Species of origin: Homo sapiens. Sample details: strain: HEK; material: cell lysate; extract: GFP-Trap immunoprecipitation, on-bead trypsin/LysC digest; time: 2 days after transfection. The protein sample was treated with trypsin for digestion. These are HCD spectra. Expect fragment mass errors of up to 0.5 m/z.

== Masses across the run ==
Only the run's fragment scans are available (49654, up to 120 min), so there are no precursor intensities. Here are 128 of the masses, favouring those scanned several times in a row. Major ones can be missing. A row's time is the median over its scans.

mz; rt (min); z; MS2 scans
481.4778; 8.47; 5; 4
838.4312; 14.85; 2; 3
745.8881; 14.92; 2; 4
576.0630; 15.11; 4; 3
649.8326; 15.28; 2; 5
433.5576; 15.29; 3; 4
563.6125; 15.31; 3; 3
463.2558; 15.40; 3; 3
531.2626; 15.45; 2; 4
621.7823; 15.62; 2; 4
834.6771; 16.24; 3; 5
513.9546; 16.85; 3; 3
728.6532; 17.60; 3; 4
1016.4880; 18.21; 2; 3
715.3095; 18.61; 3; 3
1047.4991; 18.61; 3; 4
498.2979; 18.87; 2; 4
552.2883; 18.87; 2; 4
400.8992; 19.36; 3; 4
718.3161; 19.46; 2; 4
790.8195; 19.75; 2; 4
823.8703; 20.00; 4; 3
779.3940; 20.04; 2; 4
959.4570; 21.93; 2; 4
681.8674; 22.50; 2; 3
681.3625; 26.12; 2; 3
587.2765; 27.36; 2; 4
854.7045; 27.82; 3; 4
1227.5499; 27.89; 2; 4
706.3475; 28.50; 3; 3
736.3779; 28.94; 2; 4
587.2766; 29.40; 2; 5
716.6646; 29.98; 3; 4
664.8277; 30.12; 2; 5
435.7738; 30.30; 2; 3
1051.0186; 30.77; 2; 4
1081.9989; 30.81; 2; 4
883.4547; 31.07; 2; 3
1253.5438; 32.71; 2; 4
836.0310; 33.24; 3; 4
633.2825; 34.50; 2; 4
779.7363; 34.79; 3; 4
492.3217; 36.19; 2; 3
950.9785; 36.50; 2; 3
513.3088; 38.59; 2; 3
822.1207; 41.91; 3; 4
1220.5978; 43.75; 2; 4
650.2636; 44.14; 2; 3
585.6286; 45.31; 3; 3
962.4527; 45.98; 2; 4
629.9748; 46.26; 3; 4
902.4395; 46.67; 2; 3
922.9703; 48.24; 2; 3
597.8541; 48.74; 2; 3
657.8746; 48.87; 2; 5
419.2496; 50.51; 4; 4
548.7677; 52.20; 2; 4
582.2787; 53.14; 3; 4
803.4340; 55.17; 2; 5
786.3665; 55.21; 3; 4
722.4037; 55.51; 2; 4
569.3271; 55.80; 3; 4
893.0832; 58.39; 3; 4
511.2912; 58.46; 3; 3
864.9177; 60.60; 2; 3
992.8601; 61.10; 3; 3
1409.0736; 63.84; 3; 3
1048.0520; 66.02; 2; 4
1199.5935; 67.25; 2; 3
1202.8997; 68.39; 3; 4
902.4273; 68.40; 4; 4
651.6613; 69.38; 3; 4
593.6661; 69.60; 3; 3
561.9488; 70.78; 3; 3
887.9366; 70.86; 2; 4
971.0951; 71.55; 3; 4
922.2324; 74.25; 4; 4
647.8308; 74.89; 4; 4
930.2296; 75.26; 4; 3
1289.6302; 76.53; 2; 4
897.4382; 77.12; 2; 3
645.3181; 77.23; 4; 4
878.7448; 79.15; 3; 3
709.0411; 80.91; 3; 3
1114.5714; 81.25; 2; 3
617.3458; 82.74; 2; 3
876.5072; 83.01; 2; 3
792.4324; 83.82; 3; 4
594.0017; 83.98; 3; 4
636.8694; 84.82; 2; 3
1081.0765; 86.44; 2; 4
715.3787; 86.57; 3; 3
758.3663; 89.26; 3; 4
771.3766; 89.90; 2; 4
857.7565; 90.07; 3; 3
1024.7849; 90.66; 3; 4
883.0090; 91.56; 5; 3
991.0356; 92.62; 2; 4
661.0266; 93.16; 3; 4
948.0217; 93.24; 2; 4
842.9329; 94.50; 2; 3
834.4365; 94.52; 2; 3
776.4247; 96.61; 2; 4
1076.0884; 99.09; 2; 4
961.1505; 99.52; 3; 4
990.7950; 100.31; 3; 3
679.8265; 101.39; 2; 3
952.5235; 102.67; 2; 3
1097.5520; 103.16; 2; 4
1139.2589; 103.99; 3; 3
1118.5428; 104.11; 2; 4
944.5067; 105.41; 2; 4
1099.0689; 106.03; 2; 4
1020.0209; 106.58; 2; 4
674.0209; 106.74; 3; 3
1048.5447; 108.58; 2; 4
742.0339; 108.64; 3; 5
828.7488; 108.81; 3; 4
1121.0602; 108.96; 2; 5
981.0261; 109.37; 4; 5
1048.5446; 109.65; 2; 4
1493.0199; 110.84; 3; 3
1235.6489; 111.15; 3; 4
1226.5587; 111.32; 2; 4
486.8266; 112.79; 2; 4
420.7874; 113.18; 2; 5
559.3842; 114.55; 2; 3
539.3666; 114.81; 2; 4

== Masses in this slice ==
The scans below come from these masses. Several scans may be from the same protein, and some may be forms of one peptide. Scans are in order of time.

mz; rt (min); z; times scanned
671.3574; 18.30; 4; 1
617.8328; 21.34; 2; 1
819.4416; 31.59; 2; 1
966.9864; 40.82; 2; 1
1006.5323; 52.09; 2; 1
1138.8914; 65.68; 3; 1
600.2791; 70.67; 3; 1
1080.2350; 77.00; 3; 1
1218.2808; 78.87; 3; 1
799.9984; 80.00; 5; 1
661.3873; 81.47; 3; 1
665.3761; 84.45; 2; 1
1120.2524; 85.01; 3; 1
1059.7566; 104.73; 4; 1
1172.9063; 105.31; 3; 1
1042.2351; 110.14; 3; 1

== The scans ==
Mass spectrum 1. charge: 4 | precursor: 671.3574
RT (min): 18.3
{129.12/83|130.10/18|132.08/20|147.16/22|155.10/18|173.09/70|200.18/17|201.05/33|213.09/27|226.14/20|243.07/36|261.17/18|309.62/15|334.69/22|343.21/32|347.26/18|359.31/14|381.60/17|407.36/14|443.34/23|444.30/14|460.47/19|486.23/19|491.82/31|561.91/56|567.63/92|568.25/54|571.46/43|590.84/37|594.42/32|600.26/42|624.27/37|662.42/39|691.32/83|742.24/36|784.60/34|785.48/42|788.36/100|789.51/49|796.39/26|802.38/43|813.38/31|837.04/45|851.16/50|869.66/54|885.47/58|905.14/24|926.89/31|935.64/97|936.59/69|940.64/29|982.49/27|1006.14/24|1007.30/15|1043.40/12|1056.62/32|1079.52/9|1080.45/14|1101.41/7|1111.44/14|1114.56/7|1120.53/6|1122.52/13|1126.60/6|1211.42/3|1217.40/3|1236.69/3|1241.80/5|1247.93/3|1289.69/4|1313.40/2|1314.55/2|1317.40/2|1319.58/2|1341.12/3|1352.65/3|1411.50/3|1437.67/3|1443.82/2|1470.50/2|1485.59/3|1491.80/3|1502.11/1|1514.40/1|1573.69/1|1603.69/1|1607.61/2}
Explained peaks: y7 = 788.36, y17++ = 935.64, b15+++ = 567.63, y1-H2O = 129.12, y6 = 691.32, y8 = 885.47, b15++ = 851.16, y7 iso1 = 789.51, b5 = 571.46, b14++ = 802.38, b16+++ = 600.26, y17+++ = 624.27, y2-H2O = 243.07, y19++ = 1056.62, b6++ or y3-NH3 = 343.21, y5 = 594.42, y9++ = 491.82, b7 = 813.38, y9 = 982.49, b7-NH3 = 796.39, b4 or y8++ = 443.34, y1 = 147.16, y2 = 261.17, b7++ = 407.36, y10 = 1079.52, y20++ = 1120.53, b22++ = 1211.42, b14 = 1603.69
Possible sequences:
1. KINSQNQPTGIHREPPPPPFSVNK 0.99
From: Inositol polyphosphate 5-phosphatase OCRL (OCRL, Q01968)

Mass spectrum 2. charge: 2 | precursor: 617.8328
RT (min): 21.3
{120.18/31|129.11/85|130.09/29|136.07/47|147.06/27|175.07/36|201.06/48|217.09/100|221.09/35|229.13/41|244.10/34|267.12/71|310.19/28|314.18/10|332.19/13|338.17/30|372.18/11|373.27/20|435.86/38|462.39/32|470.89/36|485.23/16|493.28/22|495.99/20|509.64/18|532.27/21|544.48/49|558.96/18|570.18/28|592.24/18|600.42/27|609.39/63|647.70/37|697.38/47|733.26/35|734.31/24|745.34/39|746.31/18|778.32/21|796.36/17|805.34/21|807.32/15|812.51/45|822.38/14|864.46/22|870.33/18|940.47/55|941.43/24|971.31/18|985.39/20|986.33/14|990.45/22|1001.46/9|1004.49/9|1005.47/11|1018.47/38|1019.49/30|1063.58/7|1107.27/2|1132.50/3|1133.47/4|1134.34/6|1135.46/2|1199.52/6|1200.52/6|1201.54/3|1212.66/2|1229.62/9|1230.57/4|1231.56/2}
Explained peaks: y2 = 217.09, a2 = 267.12, y8 = 940.47, y9++ = 544.48, y6 = 697.38, y7 = 812.51, b8 = 1018.47, y8++ = 470.89, b8 iso1 = 1019.49, y8 iso1 = 941.43, b6-NH3 = 805.34, b6 = 822.38, b8-NH3 = 1001.46
Possible sequences:
1. FFQDKRPVPT 0.95
From: Transmembrane emp24 domain-containing protein 1 (TMED1, Q13445)

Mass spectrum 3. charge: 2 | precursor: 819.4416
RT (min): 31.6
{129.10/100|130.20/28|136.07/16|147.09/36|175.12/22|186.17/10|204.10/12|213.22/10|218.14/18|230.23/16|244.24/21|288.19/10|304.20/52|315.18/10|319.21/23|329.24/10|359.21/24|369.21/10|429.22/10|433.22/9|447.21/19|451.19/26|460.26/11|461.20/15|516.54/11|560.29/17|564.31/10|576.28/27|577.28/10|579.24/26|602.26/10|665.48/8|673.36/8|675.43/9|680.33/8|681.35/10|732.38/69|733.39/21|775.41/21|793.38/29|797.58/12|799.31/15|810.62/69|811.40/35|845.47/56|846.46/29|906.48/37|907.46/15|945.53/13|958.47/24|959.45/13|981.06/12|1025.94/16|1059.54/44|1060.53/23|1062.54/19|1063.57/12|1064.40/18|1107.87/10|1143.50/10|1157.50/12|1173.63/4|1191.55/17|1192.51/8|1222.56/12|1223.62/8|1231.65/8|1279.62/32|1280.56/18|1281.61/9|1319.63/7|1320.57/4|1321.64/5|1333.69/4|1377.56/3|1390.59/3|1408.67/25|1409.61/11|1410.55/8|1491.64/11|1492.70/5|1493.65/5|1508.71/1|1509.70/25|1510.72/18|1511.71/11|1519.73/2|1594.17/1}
Explained peaks: y1-H2O = 129.10, y7 = 732.38, parent-H2O++ = 810.62, y8 = 845.47, y10 = 1059.54, b8 = 906.48, y1 = 147.09, y12 = 1279.62, b7 = 793.38, y8 iso1 = 846.46, y5 = 576.28, b5 = 579.24, y13 = 1408.67, y14 = 1509.70, b3 = 359.21, y9 = 958.47, y3 = 319.21, y10 iso1 = 1060.53, b7-H2O = 775.41, y7 iso1 = 733.39, y4 = 447.21, b10 = 1062.54, y12 iso1 = 1280.56, y14 iso1 = 1510.72, y2 = 218.14, b11 = 1191.55, immonium Y = 136.07, b2 = 230.23, b8 iso1 = 907.46, y9 iso1 = 959.45, b9-H2O = 945.53, b10 iso1 = 1063.57, y11 = 1222.56, y13 iso1 = 1409.61, y5 iso1 = 577.28, y4-H2O = 429.22, y6 = 675.43, y11 iso1 = 1223.62, b11 iso1 = 1192.51, b6 = 680.33, b12 = 1319.63, b11-H2O = 1173.63, b12 iso1 = 1320.57, y13-H2O = 1390.59
Possible sequences:
1. KTEGYTIIGVEQTAK 0.99
From: tRNA (guanosine(18)-2'-O)-methyltransferase TARBP1 (TARBP1, Q13395)

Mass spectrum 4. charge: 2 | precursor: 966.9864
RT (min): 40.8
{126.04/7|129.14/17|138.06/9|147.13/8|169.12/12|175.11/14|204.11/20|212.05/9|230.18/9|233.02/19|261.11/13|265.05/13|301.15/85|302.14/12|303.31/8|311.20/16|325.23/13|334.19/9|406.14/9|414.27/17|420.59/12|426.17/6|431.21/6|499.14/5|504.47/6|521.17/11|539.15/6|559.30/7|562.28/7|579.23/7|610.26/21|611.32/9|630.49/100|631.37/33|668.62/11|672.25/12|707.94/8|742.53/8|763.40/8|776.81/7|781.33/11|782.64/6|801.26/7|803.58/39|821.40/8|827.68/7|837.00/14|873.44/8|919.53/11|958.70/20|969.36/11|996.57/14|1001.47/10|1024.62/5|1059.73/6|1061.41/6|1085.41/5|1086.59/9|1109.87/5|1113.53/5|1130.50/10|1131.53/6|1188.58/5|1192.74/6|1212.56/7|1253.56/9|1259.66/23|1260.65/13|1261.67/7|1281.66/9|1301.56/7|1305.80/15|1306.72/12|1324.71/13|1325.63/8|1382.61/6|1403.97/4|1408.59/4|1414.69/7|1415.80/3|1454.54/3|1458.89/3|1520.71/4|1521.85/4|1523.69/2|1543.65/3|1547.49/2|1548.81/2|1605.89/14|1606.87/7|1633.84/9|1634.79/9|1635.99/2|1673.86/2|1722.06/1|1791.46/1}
Explained peaks: b7 = 803.58, a2 = 233.02, y3-NH3 = 414.27, y14++ = 837.00, y1 = 175.11, b2 = 261.11, b6-H2O or y5 = 672.25, y8 = 1001.47, y9 = 1130.50, y12++ = 707.94, y6 = 801.26, y4 = 559.30, y12 = 1414.69, y9 iso1 = 1131.53, b9 = 1061.41, y3 = 431.21, y9-NH3 = 1113.53, y12 iso1 = 1415.80, y13 = 1543.65
Possible sequences:
1. FLEEGNLEEAEIQKQR 0.99
From: Oxysterol-binding protein-related protein 3 (OSBPL3, Q9H4L5)

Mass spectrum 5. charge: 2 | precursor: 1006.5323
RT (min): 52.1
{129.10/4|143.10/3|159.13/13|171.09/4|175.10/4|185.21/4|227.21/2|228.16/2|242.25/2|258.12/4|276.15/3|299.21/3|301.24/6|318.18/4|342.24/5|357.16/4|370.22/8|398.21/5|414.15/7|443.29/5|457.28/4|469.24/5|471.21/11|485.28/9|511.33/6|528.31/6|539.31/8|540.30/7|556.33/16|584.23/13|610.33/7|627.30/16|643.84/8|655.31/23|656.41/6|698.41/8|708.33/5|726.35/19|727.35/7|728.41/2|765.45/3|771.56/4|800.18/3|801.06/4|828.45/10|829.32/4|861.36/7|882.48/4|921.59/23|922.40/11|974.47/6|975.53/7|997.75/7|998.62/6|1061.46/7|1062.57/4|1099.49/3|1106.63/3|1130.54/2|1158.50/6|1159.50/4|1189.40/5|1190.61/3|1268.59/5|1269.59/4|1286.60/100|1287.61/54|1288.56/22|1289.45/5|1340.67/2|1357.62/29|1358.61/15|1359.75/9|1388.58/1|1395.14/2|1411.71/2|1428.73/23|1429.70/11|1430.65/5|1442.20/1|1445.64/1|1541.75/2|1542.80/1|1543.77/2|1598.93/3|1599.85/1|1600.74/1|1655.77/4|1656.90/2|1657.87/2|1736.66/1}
Explained peaks: y13 = 1286.60, y13 iso1 = 1287.61, y14 = 1357.62, b7 = 655.31, y19++ = 921.59, y15 = 1428.73, b8 = 726.35, a6 = 556.33, a7 = 627.30, y14 iso1 = 1358.61, b6 = 584.23, immonium W = 159.13, b5 = 471.21, y15 iso1 = 1429.70, y18++ = 828.45, a8 = 698.41, y13++ = 643.84, y8 = 861.36, b4 = 414.15, y10 = 1061.46, b8 iso1 = 727.35, b7 iso1 = 656.41, y9 = 974.47, a5 = 443.29, y13-H2O = 1268.59, b8-H2O = 708.33, y10 iso1 = 1062.57, y18 = 1655.77, b3 = 357.16, y1-H2O = 129.10, y2-H2O = 258.12, b2 = 171.09, y16++ = 771.56, y17 = 1598.93, a2 = 143.10, y2 = 276.15, y16 = 1541.75, y18 iso1 = 1656.90, y14-NH3 = 1340.67, y15-NH3 = 1411.71, y17 iso1 = 1599.85, y16 iso1 = 1542.80
Possible sequences:
1. AVWGGLAAPGASLGSGRVEEK 0.99
From: tRNA (guanosine(18)-2'-O)-methyltransferase TARBP1 (TARBP1, Q13395)

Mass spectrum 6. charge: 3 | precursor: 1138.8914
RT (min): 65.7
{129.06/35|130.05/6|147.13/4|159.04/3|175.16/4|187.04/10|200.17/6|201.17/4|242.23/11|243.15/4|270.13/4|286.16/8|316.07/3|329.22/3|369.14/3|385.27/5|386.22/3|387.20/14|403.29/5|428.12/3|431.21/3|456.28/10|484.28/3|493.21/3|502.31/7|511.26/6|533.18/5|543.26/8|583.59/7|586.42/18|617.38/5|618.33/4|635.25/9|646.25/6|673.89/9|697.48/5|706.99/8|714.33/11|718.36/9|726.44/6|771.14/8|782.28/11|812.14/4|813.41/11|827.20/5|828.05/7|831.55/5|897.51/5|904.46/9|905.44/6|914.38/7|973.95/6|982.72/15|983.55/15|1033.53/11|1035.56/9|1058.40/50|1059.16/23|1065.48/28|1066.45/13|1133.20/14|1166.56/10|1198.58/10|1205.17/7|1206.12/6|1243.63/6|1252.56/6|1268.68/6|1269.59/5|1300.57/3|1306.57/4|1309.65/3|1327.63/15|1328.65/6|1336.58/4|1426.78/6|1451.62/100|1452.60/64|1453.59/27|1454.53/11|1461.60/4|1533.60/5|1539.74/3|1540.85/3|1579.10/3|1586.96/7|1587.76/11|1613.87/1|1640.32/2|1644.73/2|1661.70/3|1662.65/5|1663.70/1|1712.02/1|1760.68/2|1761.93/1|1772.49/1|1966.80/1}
Explained peaks: y28+++ = 1058.40, y1-H2O = 129.06, y8 = 1033.53, b13++ = 714.33, b2 = 242.23, y7 = 904.46, b11++ = 635.25, y6 = 718.36, y11++ = 673.89, y4 = 502.31, y28++ = 1586.96, b13 = 1426.78, y7 iso1 = 905.44, b5 = 511.26, b11 = 1268.68, y3 = 403.29, b11 iso1 = 1269.59, y14++ = 831.55, y5 = 617.38, b6 = 697.48, y3-H2O = 385.27, y12 = 1461.60, y1 = 147.13, immonium W = 159.04, b5-H2O = 493.21, y14 = 1661.70, y4-H2O = 484.28, y14-NH3 = 1644.73, y15 = 1760.68
Possible sequences:
1. LKPGDWSQQDIGTNLVEADNQAEWTDVQKK picked at isotope +1 0.70
2. LKPGDWSQ(deam)QDIGTNLVEADNQAEWTDVQKK 0.10
3. LKPGDWSQQ(deam)DIGTNLVEADNQAEWTDVQKK 0.05
From: tRNA (guanosine(18)-2'-O)-methyltransferase TARBP1 (TARBP1, Q13395)

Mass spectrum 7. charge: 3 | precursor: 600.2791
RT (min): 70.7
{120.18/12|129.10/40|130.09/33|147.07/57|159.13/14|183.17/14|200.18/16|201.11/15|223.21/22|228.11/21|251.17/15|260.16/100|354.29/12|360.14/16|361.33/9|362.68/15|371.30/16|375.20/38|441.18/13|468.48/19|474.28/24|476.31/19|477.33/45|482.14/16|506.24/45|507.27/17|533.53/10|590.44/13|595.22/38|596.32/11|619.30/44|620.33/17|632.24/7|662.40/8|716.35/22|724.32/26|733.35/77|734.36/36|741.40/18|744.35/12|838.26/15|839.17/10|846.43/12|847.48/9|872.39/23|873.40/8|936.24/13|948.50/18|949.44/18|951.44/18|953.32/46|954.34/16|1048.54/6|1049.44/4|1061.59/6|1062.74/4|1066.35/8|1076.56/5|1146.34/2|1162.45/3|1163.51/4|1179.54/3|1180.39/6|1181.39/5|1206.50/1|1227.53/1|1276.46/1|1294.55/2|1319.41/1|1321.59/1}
Explained peaks: y2 = 260.16, y1 = 147.07, y1-H2O = 129.10, b5 = 595.22, y6++ = 375.20, b2 = 228.11, y5 = 620.33, a2 = 200.18, b3++ = 183.17, b10++ = 590.44, immonium F = 120.18, b5 iso1 = 596.32, b10 = 1179.54, b10-NH3 = 1162.45
Possible sequences:
1. NLHDDSCYCKVNFIK 0.90
From: Oxysterol-binding protein-related protein 3 (OSBPL3, Q9H4L5)

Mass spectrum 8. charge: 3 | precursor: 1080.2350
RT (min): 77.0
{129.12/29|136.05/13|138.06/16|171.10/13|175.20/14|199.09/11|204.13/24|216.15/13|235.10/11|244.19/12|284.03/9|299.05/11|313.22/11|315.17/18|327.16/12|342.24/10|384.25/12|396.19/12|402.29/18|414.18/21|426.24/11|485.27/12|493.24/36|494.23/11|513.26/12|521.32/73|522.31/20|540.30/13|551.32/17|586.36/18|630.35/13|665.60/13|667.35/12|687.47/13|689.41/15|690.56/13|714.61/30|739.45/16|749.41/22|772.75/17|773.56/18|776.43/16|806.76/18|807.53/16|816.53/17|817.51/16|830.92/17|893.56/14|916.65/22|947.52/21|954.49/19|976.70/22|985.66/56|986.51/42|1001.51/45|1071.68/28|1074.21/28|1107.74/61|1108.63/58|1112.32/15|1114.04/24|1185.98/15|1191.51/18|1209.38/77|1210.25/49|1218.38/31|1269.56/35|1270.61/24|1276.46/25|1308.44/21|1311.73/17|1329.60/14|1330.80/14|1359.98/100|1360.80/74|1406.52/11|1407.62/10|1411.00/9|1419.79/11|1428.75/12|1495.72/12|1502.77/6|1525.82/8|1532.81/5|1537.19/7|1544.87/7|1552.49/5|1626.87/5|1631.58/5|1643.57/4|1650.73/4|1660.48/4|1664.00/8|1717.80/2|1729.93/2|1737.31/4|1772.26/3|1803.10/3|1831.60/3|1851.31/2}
Explained peaks: y26++ = 1359.98, b5 = 521.32, y18++ = 985.66, a5 = 493.24, b13 = 1269.56, b13 iso1 = 1270.61, y9 = 947.52, b5 iso1 = 522.31, y4 = 402.29, y15++ = 830.92, y8 = 816.53, b7 = 689.41, y1 = 175.20, y6 = 630.35, b4 = 384.25, y3-H2O = 327.16, y5-H2O = 513.26, b3 = 313.22, y14 = 1544.87, b30++ = 1532.81
Possible sequences:
1. LAQAHPAGPPTLDPVNDLQLKDMSVVEGGLR 0.90
From: Superkiller complex protein 2 (SKIC2, Q15477)

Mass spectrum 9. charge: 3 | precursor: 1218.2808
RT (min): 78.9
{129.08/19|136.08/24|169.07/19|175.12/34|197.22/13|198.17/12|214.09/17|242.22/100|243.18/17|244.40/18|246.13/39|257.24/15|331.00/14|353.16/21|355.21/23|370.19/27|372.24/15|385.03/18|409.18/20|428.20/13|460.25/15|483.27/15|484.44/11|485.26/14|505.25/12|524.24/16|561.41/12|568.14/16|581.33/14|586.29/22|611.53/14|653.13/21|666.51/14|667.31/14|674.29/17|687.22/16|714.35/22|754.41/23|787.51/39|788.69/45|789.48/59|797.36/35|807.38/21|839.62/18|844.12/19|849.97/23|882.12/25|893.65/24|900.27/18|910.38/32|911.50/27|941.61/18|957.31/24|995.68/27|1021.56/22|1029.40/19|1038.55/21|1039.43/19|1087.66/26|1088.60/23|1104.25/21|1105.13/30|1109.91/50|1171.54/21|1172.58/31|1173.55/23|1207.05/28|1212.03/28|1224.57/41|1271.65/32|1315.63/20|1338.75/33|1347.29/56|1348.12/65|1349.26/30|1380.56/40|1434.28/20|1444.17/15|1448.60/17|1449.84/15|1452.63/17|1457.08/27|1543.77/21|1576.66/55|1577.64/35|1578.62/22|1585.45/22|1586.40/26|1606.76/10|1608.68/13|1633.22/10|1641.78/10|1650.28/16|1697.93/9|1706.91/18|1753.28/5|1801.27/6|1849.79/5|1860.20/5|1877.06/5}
Explained peaks: b2 = 242.22, y15 = 1576.66, y11 = 1224.57, y13 = 1380.56, y2 = 246.13, y15 iso1 = 1577.64, y7 = 797.36, y1 = 175.12, y8 = 910.38, parent-H2O+++ = 1212.03, y27++ = 1457.08, immonium Y = 136.08, b3 = 355.21, y29++ = 1585.45, y9 or b18++ = 1038.55, y3 = 409.18, y16++ = 839.62, a2 = 214.09, y4 = 524.24, b4 = 483.27, y5 = 581.33
Possible sequences:
1. IQLQQQQQQSCQHLGLLTPVGVGEQLSEGDYAR picked at isotope +1 0.90
From: Ankyrin repeat domain-containing protein 17 (ANKRD17, O75179)

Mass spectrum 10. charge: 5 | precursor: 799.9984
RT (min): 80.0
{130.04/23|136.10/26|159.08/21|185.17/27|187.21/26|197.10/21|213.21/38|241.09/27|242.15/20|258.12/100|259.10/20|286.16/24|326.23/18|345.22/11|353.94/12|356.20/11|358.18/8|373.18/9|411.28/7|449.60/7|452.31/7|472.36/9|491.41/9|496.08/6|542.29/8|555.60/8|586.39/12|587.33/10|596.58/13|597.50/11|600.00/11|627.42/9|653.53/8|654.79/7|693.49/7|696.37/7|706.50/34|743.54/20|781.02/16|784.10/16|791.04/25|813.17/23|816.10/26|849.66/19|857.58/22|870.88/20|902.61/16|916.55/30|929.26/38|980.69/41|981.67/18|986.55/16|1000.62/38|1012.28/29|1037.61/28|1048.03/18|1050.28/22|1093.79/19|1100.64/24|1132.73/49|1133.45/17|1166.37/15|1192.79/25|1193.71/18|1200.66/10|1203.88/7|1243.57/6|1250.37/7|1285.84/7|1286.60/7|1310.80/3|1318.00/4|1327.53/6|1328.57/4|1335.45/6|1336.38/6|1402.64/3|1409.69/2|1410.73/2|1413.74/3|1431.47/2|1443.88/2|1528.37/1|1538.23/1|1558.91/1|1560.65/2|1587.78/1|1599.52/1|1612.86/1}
Explained peaks: none
Possible sequences: unassigned

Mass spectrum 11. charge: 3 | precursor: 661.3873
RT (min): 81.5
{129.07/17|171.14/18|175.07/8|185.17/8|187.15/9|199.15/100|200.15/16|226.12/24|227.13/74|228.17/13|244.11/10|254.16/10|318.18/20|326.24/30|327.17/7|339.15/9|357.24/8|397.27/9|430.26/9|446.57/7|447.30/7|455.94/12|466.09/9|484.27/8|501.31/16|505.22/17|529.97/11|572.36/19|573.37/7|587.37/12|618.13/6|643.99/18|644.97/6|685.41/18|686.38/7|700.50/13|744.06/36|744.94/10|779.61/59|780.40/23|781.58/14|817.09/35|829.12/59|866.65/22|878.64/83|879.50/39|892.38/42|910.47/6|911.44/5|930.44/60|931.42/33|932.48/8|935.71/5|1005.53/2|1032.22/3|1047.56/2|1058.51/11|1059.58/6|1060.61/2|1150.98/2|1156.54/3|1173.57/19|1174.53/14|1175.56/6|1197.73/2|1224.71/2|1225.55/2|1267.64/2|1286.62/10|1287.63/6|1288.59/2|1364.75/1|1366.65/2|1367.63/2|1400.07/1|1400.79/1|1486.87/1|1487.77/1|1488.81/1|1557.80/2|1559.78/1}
Explained peaks: a2 = 199.15, y17++ = 878.64, b2 = 227.13, y9 = 930.44, y16++ = 829.12, y15++ = 779.61, y14++ = 744.06, y9 iso1 = 931.42, b3 = 326.24, y11 = 1173.57, y12++ = 643.99, y5 = 505.22, y11 iso1 = 1174.53, y13++ = 700.50, y11++ = 587.37, y10 = 1058.51, y10++ = 529.97, y12 = 1286.62, a4 = 397.27, y9++ = 466.09, y1 = 175.07, y12 iso1 = 1287.63, y10 iso1 = 1059.58, y11-NH3 = 1156.54, y15 = 1557.80, y14 = 1486.87, b13 = 1364.75
Possible sequences:
1. LIVVASLIDKPTNLGGLCR 0.90
From: tRNA (guanosine(18)-2'-O)-methyltransferase TARBP1 (TARBP1, Q13395)

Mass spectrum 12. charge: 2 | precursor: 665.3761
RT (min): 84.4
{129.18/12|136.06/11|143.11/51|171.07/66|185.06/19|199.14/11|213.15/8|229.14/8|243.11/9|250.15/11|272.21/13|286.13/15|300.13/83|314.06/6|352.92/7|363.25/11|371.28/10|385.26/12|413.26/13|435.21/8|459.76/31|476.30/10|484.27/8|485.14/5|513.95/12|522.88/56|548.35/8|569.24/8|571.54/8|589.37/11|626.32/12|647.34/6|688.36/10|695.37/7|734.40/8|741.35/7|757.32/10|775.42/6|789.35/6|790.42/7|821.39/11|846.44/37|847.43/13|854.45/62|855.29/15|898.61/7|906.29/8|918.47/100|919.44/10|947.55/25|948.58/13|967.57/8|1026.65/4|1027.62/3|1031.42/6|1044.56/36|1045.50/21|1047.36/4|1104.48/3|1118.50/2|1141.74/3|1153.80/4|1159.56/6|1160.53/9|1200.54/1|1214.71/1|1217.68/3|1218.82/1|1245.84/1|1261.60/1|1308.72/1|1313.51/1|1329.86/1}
Explained peaks: b2 = 171.07, b9 = 854.45, y10++ = 522.88, a2 = 143.11, y8 = 846.44, y10 = 1044.56, y9 = 947.55, y10 iso1 = 1045.50, b3 = 286.13, b9 iso1 = 855.29, y8 iso1 = 847.43, y9 iso1 = 948.58, y10-H2O++ = 513.95, y1-H2O = 129.18, y3 = 363.25, y2 = 250.15, y5 = 589.37, y4 = 476.30, y6 = 688.36, b5 = 484.27, b10 = 967.57, b8 = 741.35, y7 = 789.35, y11 = 1159.56, y10-H2O = 1026.65, y11-H2O = 1141.74
Possible sequences:
1. GLDPTGTVILLCK 0.90
From: Superkiller complex protein 2 (SKIC2, Q15477)

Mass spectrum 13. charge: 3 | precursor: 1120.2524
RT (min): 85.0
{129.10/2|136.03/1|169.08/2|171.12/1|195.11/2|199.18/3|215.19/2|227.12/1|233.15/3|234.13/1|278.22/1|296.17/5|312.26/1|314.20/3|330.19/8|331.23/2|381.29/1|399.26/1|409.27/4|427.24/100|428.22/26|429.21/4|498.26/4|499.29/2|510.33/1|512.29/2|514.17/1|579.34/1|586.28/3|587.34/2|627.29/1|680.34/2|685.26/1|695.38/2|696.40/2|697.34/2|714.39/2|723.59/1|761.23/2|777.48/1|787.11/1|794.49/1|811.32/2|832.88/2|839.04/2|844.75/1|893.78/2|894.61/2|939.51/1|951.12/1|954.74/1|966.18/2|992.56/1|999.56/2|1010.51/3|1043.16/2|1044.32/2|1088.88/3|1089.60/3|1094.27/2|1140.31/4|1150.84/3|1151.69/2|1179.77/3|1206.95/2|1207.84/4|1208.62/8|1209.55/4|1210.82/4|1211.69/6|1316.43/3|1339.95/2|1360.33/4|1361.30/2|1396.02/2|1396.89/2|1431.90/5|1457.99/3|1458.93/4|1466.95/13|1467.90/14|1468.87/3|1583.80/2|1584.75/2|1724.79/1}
Explained peaks: y4 = 427.24, y4 iso1 = 428.22, b30++ = 1466.95, y3 = 330.19, b12 = 1208.62, y25++ = 1210.82, b12 iso1 = 1209.55, y5 = 498.26, y4-H2O = 409.27, b11-H2O = 1089.60, b24++ = 1150.84, b10 = 1010.51, y2 = 233.15, b5 = 512.29, b7 = 696.40, b23++ = 1094.27
Possible sequences:
1. VDSPLPSDKAPTPPGKGAAPESSLITFEAAPPTL 0.99
From: Transmembrane protein 115 (TMEM115, Q12893)

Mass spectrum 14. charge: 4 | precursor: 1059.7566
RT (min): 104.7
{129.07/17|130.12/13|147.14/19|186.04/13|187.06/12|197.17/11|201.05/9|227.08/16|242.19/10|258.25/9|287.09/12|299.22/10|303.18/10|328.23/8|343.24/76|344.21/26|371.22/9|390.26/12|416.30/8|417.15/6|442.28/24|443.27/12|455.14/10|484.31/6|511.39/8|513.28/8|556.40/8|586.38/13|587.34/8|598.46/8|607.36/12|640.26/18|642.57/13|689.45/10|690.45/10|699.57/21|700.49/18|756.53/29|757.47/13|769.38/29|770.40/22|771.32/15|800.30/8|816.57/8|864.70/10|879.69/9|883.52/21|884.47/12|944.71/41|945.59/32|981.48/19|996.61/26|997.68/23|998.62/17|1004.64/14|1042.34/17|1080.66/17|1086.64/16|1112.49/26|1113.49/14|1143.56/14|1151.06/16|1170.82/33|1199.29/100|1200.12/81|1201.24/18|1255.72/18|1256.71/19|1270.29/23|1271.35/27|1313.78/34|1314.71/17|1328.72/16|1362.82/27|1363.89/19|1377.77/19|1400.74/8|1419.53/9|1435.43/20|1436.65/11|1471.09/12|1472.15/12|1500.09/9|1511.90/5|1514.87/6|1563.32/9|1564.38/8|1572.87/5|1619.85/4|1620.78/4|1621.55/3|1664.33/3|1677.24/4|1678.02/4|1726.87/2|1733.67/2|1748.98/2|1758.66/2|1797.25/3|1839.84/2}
Explained peaks: y19++ or y30+++ = 1199.29, b14++ = 756.53, b7 = 769.38, y22++ = 1362.82, b10 = 1112.49, b9 = 981.48, y10 = 1256.71, y20++ = 1255.72, b6 = 640.26, a1 = 129.07, y8 = 1042.34, y9 = 1143.56, b10 iso1 = 1113.49, y16++ = 1004.64, b11++ = 607.36, a2 = 242.19, a3 = 299.22, y2 = 303.18, y23++ = 1419.53, b5 = 511.39, y3 = 416.30, y12 = 1514.87, y29++ = 1733.67
Possible sequences:
1. RLGALEEPDMTGQLVDLPEYYSWGEELTETQHMIQR picked at isotope +1 0.95
From: Superkiller complex protein 2 (SKIC2, Q15477)

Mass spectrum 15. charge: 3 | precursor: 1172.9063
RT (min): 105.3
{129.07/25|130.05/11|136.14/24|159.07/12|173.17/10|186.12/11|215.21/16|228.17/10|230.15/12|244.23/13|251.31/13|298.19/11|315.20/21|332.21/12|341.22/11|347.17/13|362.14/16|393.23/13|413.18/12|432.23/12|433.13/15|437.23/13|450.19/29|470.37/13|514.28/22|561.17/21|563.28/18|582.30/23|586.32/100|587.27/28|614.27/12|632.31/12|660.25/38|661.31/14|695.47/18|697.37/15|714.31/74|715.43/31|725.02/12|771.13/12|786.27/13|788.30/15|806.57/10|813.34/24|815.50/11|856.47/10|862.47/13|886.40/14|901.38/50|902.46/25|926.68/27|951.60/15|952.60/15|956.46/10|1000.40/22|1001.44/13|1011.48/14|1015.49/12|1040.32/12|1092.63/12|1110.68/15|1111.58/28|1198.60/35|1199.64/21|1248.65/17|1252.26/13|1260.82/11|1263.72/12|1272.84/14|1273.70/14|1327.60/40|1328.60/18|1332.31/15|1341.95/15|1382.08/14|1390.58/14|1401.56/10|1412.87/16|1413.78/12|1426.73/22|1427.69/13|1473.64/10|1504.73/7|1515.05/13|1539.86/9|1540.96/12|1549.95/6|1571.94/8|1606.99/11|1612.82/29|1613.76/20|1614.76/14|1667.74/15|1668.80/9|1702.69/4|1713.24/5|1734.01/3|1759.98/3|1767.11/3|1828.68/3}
Explained peaks: y22-H2O++ or y22-NH3++ = 1198.60, y14 = 1612.82, b4 = 450.19, y1-H2O = 129.07, immonium Y = 136.14, y18++ or b19++ = 1000.40, y14 iso1 = 1613.76, b5 = 563.28, y26++ = 1412.87, b7 = 788.30, y8 = 952.60, b4-NH3 = 433.13, y4 = 470.37, b3 = 393.23, b2 = 230.15, b4-H2O = 432.23, y17++ = 956.46, y15++ = 856.47, b29++ = 1571.94, b16 = 1702.69
Possible sequences:
1. NDYGIQPNCPAVPFSVTVPDMTESPTFHPLLK picked at isotope +2 0.85
From: Ectopic P granules protein 5 homolog (EPG5, Q9HCE0)

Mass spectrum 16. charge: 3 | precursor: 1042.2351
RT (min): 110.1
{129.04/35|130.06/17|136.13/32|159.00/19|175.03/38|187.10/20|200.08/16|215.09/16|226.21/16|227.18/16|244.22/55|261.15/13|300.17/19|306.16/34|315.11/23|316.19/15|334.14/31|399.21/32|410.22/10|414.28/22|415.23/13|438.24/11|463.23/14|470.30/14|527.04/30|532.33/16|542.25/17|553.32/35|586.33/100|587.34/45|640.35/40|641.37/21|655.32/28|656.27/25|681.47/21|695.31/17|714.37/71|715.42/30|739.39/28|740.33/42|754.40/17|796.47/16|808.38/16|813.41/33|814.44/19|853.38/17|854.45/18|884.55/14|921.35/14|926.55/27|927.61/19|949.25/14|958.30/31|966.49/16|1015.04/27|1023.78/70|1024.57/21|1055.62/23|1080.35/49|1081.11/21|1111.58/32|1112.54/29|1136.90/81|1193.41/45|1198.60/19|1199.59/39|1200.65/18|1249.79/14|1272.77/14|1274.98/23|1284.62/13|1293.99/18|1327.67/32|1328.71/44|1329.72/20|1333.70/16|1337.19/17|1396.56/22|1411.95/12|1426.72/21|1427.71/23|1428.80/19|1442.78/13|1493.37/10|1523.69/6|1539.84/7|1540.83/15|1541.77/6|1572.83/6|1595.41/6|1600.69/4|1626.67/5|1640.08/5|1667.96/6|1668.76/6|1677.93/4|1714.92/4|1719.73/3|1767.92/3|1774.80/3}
Explained peaks: y20++ = 1136.90, y18++ = 1023.78, y2 = 244.22, y19++ = 1080.35, y21++ = 1193.41, b5 = 740.33, y1-H2O = 129.04, y5 = 553.32, a2 = 306.16, immonium Y = 136.13, b2 = 334.14, y17++ = 958.30, y22++ = 1274.98, y24++ = 1396.56, y6 = 681.47, immonium W = 159.00, b6 = 853.38, y2-H2O = 226.21, b7 = 966.49, b3 = 463.23, y13 = 1442.78, y4-H2O = 438.24, y15-NH3 iso1 = 1668.76, y15-NH3 = 1667.96, y16-H2O = 1767.92
Possible sequences:
1. FWENYILIMETLEGNQIHVIKPVLPK 0.90
From: tRNA (guanosine(18)-2'-O)-methyltransferase TARBP1 (TARBP1, Q13395)

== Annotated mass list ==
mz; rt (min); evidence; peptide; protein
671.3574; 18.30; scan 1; KINSQNQPTGIHREPPPPPFSVNK; OCRL
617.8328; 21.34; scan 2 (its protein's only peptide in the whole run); FFQDKRPVPT; TMED1 (rests on one peptide)
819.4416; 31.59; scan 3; KTEGYTIIGVEQTAK; TARBP1
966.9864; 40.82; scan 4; FLEEGNLEEAEIQKQR; OSBPL3
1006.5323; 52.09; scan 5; AVWGGLAAPGASLGSGRVEEK; TARBP1
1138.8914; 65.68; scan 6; LKPGDWSQQDIGTNLVEADNQAEWTDVQKK picked at isotope +1 (modification uncertain); TARBP1
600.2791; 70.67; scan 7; NLHDDSCYCKVNFIK; OSBPL3
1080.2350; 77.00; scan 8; LAQAHPAGPPTLDPVNDLQLKDMSVVEGGLR; SKIC2
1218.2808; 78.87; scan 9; IQLQQQQQQSCQHLGLLTPVGVGEQLSEGDYAR picked at isotope +1; ANKRD17
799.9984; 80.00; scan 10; unknown; -
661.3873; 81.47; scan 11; LIVVASLIDKPTNLGGLCR; TARBP1
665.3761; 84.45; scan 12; GLDPTGTVILLCK; SKIC2
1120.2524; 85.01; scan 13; VDSPLPSDKAPTPPGKGAAPESSLITFEAAPPTL; TMEM115
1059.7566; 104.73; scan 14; RLGALEEPDMTGQLVDLPEYYSWGEELTETQHMIQR picked at isotope +1; SKIC2
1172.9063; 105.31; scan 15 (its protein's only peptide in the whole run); NDYGIQPNCPAVPFSVTVPDMTESPTFHPLLK picked at isotope +2; EPG5 (rests on one peptide)
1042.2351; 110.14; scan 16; FWENYILIMETLEGNQIHVIKPVLPK; TARBP1

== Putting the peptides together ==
- Scans 3, 5, 6, 11 and 16: 5 peptides of tRNA (guanosine(18)-2'-O)-methyltransferase TARBP1 (TARBP1, Q13395). These scans cover residues 209-229, 328-353, 1404-1433, 1464-1482 and 1534-1548 of its 1621 residues.
- Scans 4 and 7: 2 peptides of Oxysterol-binding protein-related protein 3 (OSBPL3, Q9H4L5). These scans cover residues 710-724 and 816-831 of its 887 residues.
- Scans 8, 12 and 14: 3 peptides of Superkiller complex protein 2 (SKIC2, Q15477). These scans cover residues 708-720, 792-827 and 971-1001 of its 1246 residues.